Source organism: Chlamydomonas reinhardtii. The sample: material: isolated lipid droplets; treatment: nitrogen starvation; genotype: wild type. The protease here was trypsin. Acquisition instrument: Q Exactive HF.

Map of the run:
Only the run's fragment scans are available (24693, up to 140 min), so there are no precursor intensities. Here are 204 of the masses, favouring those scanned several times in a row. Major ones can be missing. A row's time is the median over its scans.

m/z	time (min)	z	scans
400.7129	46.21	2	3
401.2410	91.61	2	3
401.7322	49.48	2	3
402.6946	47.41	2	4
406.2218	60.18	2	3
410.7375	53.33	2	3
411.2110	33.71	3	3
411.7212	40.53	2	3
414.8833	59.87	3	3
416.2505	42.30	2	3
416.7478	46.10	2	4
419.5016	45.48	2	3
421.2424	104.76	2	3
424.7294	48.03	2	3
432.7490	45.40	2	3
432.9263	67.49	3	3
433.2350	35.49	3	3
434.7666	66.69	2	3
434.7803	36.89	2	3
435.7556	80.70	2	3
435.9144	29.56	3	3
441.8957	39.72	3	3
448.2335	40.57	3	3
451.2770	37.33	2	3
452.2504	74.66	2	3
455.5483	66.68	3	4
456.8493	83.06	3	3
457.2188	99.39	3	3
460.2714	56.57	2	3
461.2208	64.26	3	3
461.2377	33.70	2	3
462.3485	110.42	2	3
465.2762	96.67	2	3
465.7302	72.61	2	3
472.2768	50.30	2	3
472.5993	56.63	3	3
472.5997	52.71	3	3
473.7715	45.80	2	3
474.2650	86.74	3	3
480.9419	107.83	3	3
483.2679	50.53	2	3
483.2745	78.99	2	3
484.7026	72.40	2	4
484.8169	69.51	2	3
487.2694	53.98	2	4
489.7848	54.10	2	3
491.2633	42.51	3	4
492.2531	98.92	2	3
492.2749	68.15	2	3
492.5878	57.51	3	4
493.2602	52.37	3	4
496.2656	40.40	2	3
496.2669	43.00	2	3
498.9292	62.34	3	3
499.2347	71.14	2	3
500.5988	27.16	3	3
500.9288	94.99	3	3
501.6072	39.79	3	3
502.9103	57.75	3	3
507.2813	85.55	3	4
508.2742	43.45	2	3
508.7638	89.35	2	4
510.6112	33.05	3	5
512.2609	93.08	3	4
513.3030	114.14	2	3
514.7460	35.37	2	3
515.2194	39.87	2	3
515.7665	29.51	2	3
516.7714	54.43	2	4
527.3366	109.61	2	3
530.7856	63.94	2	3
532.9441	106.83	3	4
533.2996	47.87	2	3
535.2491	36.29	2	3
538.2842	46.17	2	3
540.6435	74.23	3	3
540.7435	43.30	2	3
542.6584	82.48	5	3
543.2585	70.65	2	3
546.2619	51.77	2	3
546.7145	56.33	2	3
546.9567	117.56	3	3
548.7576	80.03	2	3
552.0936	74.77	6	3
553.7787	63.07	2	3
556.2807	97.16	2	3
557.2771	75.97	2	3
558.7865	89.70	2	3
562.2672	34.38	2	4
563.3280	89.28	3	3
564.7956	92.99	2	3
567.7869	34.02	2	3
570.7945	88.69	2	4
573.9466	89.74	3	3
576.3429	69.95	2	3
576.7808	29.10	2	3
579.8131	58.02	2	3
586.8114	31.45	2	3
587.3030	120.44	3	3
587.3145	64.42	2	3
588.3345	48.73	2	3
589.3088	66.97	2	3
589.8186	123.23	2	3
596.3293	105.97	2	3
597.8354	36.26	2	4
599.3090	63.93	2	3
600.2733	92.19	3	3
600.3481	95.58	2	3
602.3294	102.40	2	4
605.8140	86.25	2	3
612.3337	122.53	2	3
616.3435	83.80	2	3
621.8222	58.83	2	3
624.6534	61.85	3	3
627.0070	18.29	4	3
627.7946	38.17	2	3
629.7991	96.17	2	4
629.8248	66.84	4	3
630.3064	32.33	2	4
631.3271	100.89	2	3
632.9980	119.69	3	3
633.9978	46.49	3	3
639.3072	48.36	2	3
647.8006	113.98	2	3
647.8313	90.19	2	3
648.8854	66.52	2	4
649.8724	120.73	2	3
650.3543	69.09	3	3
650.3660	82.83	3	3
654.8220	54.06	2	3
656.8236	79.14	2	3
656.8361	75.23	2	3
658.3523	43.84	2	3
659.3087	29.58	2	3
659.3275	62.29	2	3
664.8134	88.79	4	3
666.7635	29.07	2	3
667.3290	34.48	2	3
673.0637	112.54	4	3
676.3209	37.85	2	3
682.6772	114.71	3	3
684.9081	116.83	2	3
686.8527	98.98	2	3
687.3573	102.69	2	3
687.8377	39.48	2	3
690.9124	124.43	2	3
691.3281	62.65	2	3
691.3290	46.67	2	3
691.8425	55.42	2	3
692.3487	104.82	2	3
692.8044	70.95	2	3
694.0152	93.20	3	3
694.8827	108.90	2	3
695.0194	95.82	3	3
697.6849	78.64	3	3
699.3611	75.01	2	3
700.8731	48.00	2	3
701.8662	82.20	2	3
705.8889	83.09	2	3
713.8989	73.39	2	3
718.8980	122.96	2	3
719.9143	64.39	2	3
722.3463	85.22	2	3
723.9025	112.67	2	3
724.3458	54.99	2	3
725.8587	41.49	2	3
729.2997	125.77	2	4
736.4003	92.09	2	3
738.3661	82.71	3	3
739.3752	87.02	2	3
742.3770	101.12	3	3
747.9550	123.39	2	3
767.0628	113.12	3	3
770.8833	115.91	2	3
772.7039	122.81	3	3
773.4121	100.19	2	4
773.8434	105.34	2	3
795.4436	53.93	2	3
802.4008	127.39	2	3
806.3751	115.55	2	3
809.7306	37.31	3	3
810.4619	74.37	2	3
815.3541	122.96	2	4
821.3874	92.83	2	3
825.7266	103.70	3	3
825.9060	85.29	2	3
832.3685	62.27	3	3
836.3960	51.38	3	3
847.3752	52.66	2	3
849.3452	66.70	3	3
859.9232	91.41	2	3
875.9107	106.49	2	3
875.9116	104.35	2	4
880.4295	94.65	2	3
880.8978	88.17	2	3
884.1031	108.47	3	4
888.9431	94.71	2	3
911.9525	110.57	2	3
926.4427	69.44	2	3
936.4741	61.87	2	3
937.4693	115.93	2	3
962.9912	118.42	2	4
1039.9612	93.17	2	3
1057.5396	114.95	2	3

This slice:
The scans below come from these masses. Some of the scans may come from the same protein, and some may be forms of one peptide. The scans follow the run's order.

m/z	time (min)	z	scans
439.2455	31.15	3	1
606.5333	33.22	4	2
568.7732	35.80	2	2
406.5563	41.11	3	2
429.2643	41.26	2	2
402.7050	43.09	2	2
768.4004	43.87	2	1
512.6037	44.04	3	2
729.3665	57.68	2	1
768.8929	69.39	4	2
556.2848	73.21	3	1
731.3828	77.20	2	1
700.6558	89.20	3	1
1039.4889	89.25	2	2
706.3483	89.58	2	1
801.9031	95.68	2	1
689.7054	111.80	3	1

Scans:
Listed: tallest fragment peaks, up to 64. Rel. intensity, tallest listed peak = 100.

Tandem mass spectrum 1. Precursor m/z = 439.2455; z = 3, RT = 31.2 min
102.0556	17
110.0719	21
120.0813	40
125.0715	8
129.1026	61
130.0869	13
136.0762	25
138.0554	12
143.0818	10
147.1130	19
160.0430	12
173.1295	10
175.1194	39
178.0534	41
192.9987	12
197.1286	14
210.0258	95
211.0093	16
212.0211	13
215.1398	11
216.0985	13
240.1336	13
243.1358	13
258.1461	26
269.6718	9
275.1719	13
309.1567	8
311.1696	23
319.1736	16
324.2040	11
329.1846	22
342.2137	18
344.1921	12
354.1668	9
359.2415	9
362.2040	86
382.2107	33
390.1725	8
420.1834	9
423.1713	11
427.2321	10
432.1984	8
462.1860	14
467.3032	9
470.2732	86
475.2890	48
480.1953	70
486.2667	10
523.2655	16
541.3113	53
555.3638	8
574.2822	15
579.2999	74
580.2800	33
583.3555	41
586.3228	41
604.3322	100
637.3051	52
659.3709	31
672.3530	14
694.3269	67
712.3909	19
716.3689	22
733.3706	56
Peptide matches:
* AAKAQLEELSQK (prob. 0.99)
Peak annotations: y5 (604.3322) | b5 (470.2732) | y3 (362.2040) | y1-H2O (129.1026) | y6 (733.3706) | y4 (475.2890) | b6 (583.3555) | y5-H2O (586.3228) | y2-NH3 (258.1461) | internal LSQ-H2O (311.1696) | internal LSQ (329.1846) | y1 (147.1130) | b4 (342.2137) | E immonium (102.0556) | y2 (275.1719) | y1-NH3 (130.0869) | y3-H2O (344.1921) | b4-H2O (324.2040) | b2 (143.0818) | a6 (555.3638) | b2-H2O (125.0715)

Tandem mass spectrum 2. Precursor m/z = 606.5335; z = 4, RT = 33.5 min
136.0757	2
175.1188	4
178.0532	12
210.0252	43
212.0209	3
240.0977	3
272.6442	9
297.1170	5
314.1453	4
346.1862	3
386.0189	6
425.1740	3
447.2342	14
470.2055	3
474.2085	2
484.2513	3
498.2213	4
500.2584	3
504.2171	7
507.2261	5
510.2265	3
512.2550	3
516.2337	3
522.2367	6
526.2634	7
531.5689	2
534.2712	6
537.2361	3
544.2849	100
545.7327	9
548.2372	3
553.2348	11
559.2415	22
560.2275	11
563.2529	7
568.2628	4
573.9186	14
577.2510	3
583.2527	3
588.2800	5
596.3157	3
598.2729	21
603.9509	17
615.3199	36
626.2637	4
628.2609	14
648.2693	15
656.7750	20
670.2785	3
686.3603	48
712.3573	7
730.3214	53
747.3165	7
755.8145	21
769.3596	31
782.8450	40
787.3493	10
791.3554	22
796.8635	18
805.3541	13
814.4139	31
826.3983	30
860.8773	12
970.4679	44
Peptide matches: no peptide assigned

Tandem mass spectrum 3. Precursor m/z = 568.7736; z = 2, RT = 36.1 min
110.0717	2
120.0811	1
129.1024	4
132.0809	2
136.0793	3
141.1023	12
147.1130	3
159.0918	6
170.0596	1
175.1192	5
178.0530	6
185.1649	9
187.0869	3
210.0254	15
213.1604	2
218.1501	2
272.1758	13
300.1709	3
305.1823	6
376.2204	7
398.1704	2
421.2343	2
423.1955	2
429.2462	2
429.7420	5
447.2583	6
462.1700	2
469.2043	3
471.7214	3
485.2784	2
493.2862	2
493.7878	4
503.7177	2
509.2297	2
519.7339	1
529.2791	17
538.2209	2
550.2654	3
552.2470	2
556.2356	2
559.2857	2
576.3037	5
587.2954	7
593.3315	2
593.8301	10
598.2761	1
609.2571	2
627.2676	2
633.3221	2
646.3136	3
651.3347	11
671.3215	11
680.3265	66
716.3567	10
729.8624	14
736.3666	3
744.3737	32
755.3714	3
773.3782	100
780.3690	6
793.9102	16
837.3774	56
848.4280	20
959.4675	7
Peptide matches:
* LWGGM[Oxidation]EAASAK (prob. 0.99)
Peak annotations: y9-CH4SO (773.3782) | y9 (837.3774) | a2 (272.1758) | y8-CH4SO (716.3567) | y4 (376.2204) | y5 (447.2583) | y3 (305.1823) | W immonium (159.0918) | y6 (576.3037) | y1-H2O (129.1024) | b2 (300.1709) | y1 (147.1130) | y10-NH3 2+ (503.7177) | y5-H2O (429.2462) | y2 (218.1501)

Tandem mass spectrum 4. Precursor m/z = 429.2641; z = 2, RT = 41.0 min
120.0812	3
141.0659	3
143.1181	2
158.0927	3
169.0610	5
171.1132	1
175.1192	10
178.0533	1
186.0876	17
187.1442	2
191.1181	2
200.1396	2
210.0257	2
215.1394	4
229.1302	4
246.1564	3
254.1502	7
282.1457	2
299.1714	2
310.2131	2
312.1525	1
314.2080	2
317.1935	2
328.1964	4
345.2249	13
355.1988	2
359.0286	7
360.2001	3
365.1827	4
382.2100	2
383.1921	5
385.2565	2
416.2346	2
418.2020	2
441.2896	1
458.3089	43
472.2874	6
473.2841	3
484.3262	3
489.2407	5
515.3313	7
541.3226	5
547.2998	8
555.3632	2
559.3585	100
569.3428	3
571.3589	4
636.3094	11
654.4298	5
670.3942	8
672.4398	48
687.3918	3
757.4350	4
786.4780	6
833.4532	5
Peptide matches:
* ANITIVAR (prob. 0.99)
Peak annotations: y5 (559.3585) | y6 (672.4398) | y4 (458.3089) | b2 (186.0876) | y3 (345.2249) | y1 (175.1192) | y7 (786.4780) | b2-NH3 (169.0610) | y6-H2O (654.4298) | b4-NH3 (383.1921) | y3-NH3 (328.1964) | internal IT (215.1394) | y2-NH3 (229.1302) | a2 (158.0927) | y2 (246.1564) | internal VA-CO (143.1181) | internal IT-CO (187.1442) | b3-NH3 (282.1457) | b4-H2O (382.2100) | internal TIV (314.2080) | b3 (299.1714) | internal VA (171.1132)

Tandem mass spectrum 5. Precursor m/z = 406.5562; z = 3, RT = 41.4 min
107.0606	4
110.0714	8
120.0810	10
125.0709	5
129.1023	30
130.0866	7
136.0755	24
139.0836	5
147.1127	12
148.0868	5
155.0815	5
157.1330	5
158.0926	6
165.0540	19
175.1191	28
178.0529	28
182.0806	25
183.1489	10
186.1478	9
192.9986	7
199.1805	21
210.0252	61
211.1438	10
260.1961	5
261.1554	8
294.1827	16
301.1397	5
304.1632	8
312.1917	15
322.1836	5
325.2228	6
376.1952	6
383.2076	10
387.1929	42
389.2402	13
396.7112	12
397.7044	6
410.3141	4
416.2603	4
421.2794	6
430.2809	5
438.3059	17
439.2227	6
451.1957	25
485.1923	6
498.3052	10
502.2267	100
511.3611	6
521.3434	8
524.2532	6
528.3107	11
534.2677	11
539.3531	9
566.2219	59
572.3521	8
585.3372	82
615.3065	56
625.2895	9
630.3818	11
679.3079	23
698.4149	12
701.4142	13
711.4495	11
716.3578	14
Peptide matches:
* KVPITLDM[Oxidation]ER (prob. 0.99)
Peak annotations: y4-CH4SO (502.2267) | y4 (566.2219) | y5-CH4SO (615.3065) | y1 (175.1191) | y3 (451.1957) | y5 (679.3079) | b4 (438.3059) | y6-CH4SO (716.3578) | b2-NH3 (211.1438) | b5 (539.3531) | y2 (304.1632) | b5-H2O (521.3434) | a5 (511.3611) | b3 (325.2228) | y1-NH3 (158.0926) | b4-NH3 (421.2794) | a4 (410.3141)

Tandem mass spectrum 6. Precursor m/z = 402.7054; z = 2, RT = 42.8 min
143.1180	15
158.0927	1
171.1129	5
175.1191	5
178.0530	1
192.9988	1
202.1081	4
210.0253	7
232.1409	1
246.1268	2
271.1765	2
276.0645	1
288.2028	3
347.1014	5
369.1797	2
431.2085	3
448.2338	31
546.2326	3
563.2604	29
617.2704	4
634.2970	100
Peptide matches:
* GLADC[Carbamidomethyl]LR (prob. 0.99)
Peak annotations: y5 (634.2970) | y3 (448.2338) | y4 (563.2604) | a2 (143.1180) | internal ADC[Carbamidomethyl] (347.1014) | y1 (175.1191) | b2 (171.1129) | y5-NH3 (617.2704) | y3-NH3 (431.2085) | y4-NH3 (546.2326) | y2 (288.2028) | y2-NH3 (271.1765) | internal DC[Carbamidomethyl] (276.0645) | y1-NH3 (158.0927)

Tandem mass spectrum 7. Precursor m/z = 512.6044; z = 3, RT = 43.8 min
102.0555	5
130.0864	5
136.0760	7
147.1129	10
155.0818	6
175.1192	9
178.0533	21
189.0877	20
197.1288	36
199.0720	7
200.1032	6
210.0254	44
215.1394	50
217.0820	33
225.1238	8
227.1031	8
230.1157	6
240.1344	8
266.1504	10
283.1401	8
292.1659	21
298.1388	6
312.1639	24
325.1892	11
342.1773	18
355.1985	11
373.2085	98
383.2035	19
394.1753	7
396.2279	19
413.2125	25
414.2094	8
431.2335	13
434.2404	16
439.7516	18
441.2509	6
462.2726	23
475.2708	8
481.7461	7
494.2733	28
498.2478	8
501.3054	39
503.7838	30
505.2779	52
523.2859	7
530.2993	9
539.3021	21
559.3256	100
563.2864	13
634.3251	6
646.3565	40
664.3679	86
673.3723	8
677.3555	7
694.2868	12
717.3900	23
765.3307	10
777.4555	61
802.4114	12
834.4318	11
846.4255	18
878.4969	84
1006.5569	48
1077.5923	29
Peptide matches:
* EISEAGATLYKPEK (prob. 0.99)
Peak annotations: y3 (373.2085) | y5 (664.3679) | y7 (878.4969) | y6 (777.4555) | a2 (215.1394) | y9 (1006.5569) | y5-H2O (646.3565) | y4 (501.3054) | internal SE (217.0820) | y9 2+ (503.7838) | y10 (1077.5923) | internal YK (292.1659) | y10 2+ (539.3021) | internal SE-CO (189.0877) | y7 2+ (439.7516) | y7-NH3 2+ (431.2335) | y3-H2O (355.1985) | y1 (147.1129) | y10-H2O 2+ (530.2993) | internal PE (227.1031) | y8 2+ (475.2708) | b2-H2O (225.1238) | Y immonium (136.0760) | internal SE-H2O (199.0720) | internal AGA (200.1032) | internal GAT (230.1157) | y1-NH3 (130.0864) | a1 (102.0555)

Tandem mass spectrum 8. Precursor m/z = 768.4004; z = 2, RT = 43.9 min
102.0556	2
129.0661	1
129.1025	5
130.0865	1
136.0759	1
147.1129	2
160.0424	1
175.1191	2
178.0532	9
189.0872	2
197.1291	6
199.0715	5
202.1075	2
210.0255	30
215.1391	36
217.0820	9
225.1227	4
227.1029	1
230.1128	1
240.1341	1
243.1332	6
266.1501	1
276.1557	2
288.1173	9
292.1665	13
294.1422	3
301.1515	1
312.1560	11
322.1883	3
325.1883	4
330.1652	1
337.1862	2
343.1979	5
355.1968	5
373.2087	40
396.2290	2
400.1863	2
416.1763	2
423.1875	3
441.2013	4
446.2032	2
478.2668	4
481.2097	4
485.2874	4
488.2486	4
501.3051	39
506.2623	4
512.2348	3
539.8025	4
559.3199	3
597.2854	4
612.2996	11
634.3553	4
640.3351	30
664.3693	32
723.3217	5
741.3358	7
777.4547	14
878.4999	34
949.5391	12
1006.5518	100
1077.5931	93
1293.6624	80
The same neutral mass as scan 7, at another charge and at about the same time. Recurring here: scan 7's y1, y3, y4, y5, y6, y7, y9 and y10.
Peptide matches:
* EISEAGATLYKPEK (prob. 0.99)
Peak annotations: y9 (1006.5518) | y10 (1077.5931) | y12 (1293.6624) | y3 (373.2087) | y4 (501.3051) | a2 (215.1391) | y7 (878.4999) | y5 (664.3693) | y6 (777.4547) | internal YK (292.1665) | y8 (949.5391) | b3-H2O (312.1560) | internal SE (217.0820) | internal SEA (288.1173) | b8-H2O (741.3358) | b2 (243.1332) | y3-H2O (355.1968) | y1-H2O (129.1025) | internal GATL (343.1979) | internal SE-H2O (199.0715) | b2-H2O (225.1227) | b4-H2O (441.2013) | b5-H2O (512.2348) | internal SE-CO (189.0872) | y1 (147.1129) | y2 (276.1557) | a1 (102.0556) | internal AG (129.0661) | b3 (330.1652) | internal PE (227.1029) | Y immonium (136.0759) | internal AGAT (301.1515) | internal GAT (230.1128) | y1-NH3 (130.0865)

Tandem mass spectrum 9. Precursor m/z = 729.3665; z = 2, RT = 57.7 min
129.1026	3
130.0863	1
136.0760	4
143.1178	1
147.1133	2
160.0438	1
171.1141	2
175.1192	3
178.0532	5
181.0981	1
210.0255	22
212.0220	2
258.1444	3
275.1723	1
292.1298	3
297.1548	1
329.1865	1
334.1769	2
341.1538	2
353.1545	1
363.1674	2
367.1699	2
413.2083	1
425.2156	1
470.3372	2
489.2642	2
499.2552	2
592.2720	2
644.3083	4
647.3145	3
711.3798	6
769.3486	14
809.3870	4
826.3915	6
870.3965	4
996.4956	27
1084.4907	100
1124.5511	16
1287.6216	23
Peptide matches:
* VAYQAVDVTDVQK with a sodium ion in place of a proton (+21.982 Da); the site is not settled (prob. 0.90)
Peak annotations: b10 (1084.4907) | y9 (996.4956) | y11 (1287.6216) | y10 (1124.5511) | b7 (769.3486) | y7 (826.3915) | Y immonium (136.0760) | y11 2+ (644.3083) | y2-NH3 (258.1444) | internal YQ (292.1298) | y1-H2O (129.1026) | b3 (334.1769) | y1 (147.1133) | y4 (489.2642) | b2 (171.1141) | internal AYQ (363.1674) | a2 (143.1178) | y1-NH3 (130.0863) | y2 (275.1723)

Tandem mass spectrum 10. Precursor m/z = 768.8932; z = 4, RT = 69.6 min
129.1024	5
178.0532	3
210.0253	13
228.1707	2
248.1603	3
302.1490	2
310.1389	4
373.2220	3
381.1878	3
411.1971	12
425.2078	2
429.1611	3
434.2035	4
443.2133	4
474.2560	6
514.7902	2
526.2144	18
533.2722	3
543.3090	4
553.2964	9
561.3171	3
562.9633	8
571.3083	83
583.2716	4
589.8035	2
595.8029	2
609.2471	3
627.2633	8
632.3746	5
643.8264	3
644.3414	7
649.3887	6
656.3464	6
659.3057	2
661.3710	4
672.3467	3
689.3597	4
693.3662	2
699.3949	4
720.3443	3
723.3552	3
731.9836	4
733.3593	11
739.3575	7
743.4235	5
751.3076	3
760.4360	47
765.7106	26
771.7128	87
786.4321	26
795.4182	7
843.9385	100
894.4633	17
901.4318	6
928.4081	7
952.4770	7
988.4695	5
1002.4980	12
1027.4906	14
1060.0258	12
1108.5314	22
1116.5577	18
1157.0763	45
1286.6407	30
Peptide matches:
* VKVSFAQPPDTDTPGFVEENKSKPPETK (prob. 0.99)
Peak annotations: y15 2+ (843.9385) | y21 3+ (771.7128) | y5 (571.3083) | b7 (760.4360) | y21 2+ (1157.0763) | y11 (1286.6407) | y7 (786.4321) | y20 2+ (1108.5314) | internal PPDTD (526.2144) | y16 2+ (894.4633) | y19 2+ (1060.0258) | y18 2+ (1002.4980) | b14-H2O 2+ (733.3593) | y5-H2O (553.2964) | y15 3+ (562.9633) | internal PPDTDT (627.2633) | y20 3+ (739.3575) | y14 2+ (795.4182) | y4 (474.2560) | y1-H2O (129.1024) | b6 (632.3746) | internal SFAQ (434.2035) | internal PPD (310.1389) | y6 (699.3949) | y2 (248.1603) | internal PDTD (429.1611) | y11 2+ (643.8264) | internal PGFVEE (659.3057) | y12 2+ (693.3662) | internal PGF (302.1490) | y9 2+ (514.7902) | b2 (228.1707)

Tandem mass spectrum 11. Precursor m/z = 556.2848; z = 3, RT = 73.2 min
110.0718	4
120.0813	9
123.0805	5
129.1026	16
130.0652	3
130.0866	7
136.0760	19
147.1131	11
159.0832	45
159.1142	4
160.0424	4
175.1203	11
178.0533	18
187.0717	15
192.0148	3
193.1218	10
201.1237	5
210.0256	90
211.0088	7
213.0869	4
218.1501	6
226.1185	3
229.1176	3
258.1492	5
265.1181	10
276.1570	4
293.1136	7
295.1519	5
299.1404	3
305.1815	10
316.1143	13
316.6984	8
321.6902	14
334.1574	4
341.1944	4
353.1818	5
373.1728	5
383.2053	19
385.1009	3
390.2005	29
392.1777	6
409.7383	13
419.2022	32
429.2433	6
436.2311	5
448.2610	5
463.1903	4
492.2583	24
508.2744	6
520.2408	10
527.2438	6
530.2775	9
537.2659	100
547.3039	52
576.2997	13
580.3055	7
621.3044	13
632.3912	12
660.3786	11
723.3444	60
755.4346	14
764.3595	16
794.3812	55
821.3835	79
Against scan 3, this peptide measures about 530.30 Da heavier. The peaks in common include that scan's y1, y2, y3 and y6.
Peptide matches:
* RFDKLWGGMEAASAK (prob. 0.99)
Peak annotations: b9-H2O 2+ (537.2659) | y9 (821.3835) | b4 (547.3039) | b3 (419.2022) | y8 (764.3595) | y1-H2O (129.1026) | b5-H2O 2+ (321.6902) | y6 (576.2997) | a5 (632.3912) | b5 (660.3786) | y1 (147.1131) | y3 (305.1815) | b4-NH3 (530.2775) | F immonium (120.0813) | y1-NH3 (130.0866) | y2 (218.1501) | y5-H2O (429.2433) | y2-NH3 (201.1237)

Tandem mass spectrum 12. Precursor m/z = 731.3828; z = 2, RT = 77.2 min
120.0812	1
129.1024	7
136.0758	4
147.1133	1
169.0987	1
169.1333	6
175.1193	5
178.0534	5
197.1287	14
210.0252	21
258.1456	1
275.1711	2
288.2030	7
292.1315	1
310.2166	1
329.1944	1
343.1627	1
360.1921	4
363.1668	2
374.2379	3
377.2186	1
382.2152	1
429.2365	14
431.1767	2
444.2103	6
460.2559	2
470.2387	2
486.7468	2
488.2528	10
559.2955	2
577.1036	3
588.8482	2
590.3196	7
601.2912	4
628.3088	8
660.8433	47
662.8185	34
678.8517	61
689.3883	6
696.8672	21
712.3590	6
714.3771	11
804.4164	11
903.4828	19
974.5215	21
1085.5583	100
Peptide matches:
* [Delta:H(2)C(2)]-VAYQAVDVTDVQK (prob. 0.85)
Peak annotations: y10-NH3 (1085.5583) | y9 (974.5215) | y8 (903.4828) | b2 (197.1287) | y7 (804.4164) | b4 (488.2528) | y5 (590.3196) | y1-H2O (129.1024) | a2 (169.1333) | y6 (689.3883) | internal TDVQ (444.2103) | b3 (360.1921) | Y immonium (136.0758) | y3 (374.2379) | b5 (559.2955) | y2 (275.1711) | b4-H2O (470.2387) | internal DVTD (431.1767) | a4 (460.2559) | internal AYQ (363.1668) | internal YQ (292.1315) | y2-NH3 (258.1456) | y1 (147.1133) | internal DVQ (343.1627)

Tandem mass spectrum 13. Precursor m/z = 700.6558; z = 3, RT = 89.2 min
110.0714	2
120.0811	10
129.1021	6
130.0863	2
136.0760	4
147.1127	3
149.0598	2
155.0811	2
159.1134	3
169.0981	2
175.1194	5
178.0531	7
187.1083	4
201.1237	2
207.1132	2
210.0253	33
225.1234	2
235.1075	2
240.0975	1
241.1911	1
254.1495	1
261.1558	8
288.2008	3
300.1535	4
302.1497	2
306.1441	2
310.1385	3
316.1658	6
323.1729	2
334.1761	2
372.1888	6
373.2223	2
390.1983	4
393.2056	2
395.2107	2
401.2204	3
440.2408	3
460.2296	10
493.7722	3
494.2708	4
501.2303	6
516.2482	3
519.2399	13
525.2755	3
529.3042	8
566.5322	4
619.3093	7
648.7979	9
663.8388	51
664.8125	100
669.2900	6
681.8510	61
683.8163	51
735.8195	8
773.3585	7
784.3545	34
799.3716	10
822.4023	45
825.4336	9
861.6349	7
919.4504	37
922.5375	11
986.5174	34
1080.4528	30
Peptide matches:
* VSFAQPPDTDTPGFVEENK and a sodium ion in place of a proton (+21.982 Da), position not fixed by the fragments (prob. 0.90)
Peak annotations: y7 (822.4023) | y8 (919.4504) | y14 2+ (784.3545) | b10 (1080.4528) | y4 (519.2399) | y8 2+ (460.2296) | F immonium (120.0811) | y13 2+ (735.8195) | y2 (261.1558) | y3-H2O (372.1888) | y4-H2O (501.2303) | y1-H2O (129.1021) | b3-H2O (316.1658) | b2 (187.1083) | y3 (390.1983) | y1 (147.1127) | b5-NH3 (516.2482) | internal PGFV (401.2204) | a2 (159.1134) | internal PGF (302.1497) | internal SFA (306.1441) | b2-H2O (169.0981) | y1-NH3 (130.0863) | internal QPP (323.1729) | b3 (334.1761)

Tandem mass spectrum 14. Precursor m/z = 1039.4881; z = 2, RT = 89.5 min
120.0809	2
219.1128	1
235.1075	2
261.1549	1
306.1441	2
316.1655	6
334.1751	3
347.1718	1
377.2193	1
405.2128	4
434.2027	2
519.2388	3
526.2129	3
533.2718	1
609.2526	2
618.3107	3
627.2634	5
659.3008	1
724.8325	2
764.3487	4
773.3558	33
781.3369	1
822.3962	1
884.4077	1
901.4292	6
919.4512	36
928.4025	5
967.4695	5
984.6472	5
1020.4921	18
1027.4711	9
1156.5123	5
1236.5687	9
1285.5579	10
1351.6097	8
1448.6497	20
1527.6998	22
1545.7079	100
Against scan 13, this peptide measures about 21.98 Da lighter. Recurring here: scan 13's b3, y2, y4, y7 and y8. Moved by the same mass, divided by the ion's charge: scan 13's y13 2+ to 724.8325, y14 2+ to 773.3558.
Peptide matches:
* VSFAQPPDTDTPGFVEENK (prob. 0.99)
Peak annotations: y14 (1545.7079) | y8 (919.4512) | y14 2+ (773.3558) | y14-H2O (1527.6998) | y13 (1448.6497) | y9 (1020.4921) | y11 (1236.5687) | y12 (1351.6097) | b3-H2O (316.1655) | y8-H2O (901.4292) | internal PPDTDT (627.2634) | b4 (405.2128) | y14-H2O 2+ (764.3487) | y5 (618.3107) | internal PPDTD (526.2129) | y4 (519.2388) | b3 (334.1751) | internal SFA (306.1441) | internal SFAQ (434.2027) | F immonium (120.0809) | internal SF (235.1075) | y13 2+ (724.8325) | y7 (822.3962) | b5 (533.2718) | internal FAQ (347.1718) | y2 (261.1549) | internal PGFVEE (659.3008) | internal FA (219.1128) | a4 (377.2193)

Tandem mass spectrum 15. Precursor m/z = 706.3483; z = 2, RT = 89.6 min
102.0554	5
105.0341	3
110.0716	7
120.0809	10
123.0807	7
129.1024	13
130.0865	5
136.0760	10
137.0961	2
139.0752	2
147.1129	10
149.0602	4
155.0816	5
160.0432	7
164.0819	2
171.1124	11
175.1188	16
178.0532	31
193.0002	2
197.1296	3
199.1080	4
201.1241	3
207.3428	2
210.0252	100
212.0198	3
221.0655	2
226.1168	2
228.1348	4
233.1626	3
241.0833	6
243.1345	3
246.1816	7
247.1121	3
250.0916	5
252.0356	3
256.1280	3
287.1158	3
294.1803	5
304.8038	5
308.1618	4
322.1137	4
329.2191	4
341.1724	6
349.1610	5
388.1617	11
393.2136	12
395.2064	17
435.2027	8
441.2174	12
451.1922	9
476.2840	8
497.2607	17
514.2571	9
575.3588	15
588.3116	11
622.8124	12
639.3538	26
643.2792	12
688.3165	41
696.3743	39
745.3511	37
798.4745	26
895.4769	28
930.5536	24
Peptide matches:
* TPGC[Carbamidomethyl]NLAGFVM[Oxidation]VK picked at isotope +2 (prob. 0.85)
* TPGC[Carbamidomethyl]N[Deamidated]LAGFVM[Oxidation]VK picked at isotope +1 (prob. 0.05)
Deamidation and a 13C precursor both add about 1 Da.
Peak annotations for the leading candidate: y6 (696.3743) | y5 (639.3538) | y5-CH4SO (575.3588) | y1-H2O (129.1024) | b6 (643.2792) | y3 (393.2136) | a2 (171.1124) | F immonium (120.0809) | y1 (147.1129) | y2 (246.1816) | y1-NH3 (130.0865) | b2 (199.1080) | y3-CH4SO (329.2191) | a3 (228.1348) | b3 (256.1280)

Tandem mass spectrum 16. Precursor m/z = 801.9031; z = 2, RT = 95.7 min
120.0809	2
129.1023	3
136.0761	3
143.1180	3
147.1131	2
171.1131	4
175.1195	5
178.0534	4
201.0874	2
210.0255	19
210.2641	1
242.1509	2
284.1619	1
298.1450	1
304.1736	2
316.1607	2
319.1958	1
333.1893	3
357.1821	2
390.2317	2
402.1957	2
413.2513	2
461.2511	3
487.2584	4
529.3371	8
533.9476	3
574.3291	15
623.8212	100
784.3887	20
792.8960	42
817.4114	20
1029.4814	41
Peptide matches:
* GLADC[Carbamidomethyl]LRNELQGTR (prob. 0.99)
Peak annotations: y10 2+ (623.8212) | precursor-H2O 2+ (792.8960) | b9 (1029.4814) | y7 (817.4114) | y5 (574.3291) | y1 (175.1195) | b2 (171.1131) | y4 (461.2511) | y3 (333.1893) | a2 (143.1180) | y3-NH3 (316.1607) | b3 (242.1509) | b4 (357.1821)

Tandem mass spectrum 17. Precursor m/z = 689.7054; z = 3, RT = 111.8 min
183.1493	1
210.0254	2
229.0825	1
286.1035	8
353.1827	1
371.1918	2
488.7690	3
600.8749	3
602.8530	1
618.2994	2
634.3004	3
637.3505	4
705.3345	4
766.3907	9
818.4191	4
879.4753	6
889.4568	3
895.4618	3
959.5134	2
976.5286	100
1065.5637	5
Peptide matches:
* HALITGGSTGIGLALAAEC[Carbamidomethyl]VR (prob. 0.90)
Peak annotations: y16 2+ (766.3907) | b12 (1065.5637) | y6 (705.3345) | y7 (818.4191) | b10 (895.4618) | y8 (889.4568) | y5 (634.3004)

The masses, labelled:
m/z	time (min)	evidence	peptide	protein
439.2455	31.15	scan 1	AAKAQLEELSQK	3-dehydrosphinganine reductase (A0A2K3CP34)
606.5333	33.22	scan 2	no label	-
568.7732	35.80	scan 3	LWGGM[Oxidation]EAASAK	3-dehydrosphinganine reductase (A0A2K3CP34)
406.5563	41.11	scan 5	KVPITLDM[Oxidation]ER	Thioredoxin domain-containing protein (A0A2K3E2I4)
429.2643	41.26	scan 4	ANITIVAR	3-dehydrosphinganine reductase (A0A2K3CP34)
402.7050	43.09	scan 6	GLADC[Carbamidomethyl]LR	3-dehydrosphinganine reductase (A0A2K3CP34)
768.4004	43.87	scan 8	EISEAGATLYKPEK	3-dehydrosphinganine reductase (A0A2K3CP34)
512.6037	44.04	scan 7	EISEAGATLYKPEK	3-dehydrosphinganine reductase (A0A2K3CP34)
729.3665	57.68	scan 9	VAYQAVDVTDVQK plus a sodium ion in place of a proton (+21.982 Da), site not determined	3-dehydrosphinganine reductase (A0A2K3CP34)
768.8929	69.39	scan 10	VKVSFAQPPDTDTPGFVEENKSKPPETK	3-dehydrosphinganine reductase (A0A2K3CP34)
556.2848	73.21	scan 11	RFDKLWGGMEAASAK	3-dehydrosphinganine reductase (A0A2K3CP34)
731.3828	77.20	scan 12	[Delta:H(2)C(2)]-VAYQAVDVTDVQK	3-dehydrosphinganine reductase (A0A2K3CP34)
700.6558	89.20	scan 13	VSFAQPPDTDTPGFVEENK, carrying a sodium ion in place of a proton (+21.982 Da) at an undetermined site	3-dehydrosphinganine reductase (A0A2K3CP34)
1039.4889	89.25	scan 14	VSFAQPPDTDTPGFVEENK	3-dehydrosphinganine reductase (A0A2K3CP34)
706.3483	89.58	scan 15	TPGC[Carbamidomethyl]NLAGFVM[Oxidation]VK picked at isotope +2	Thioredoxin domain-containing protein (A0A2K3E2I4)
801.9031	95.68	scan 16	GLADC[Carbamidomethyl]LRNELQGTR	3-dehydrosphinganine reductase (A0A2K3CP34)
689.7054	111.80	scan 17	HALITGGSTGIGLALAAEC[Carbamidomethyl]VR	3-dehydrosphinganine reductase (A0A2K3CP34)

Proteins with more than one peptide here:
- Scans 1, 3, 4, 6, 7, 8, 9, 10, 11, 12, 13, 14, 16 and 17: 11 peptides of 3-dehydrosphinganine reductase (CHLRE_17g702750v5, A0A2K3CP34). These scans cover residues 12-32, 35-42, 49-60, 67-79, 174-229 and 302-316 of its 340 residues.
- Scans 5 and 15: 2 peptides of Thioredoxin domain-containing protein (CHLRE_02g104350v5, A0A2K3E2I4). These scans cover residues 107-116 and 286-298 of its 476 residues.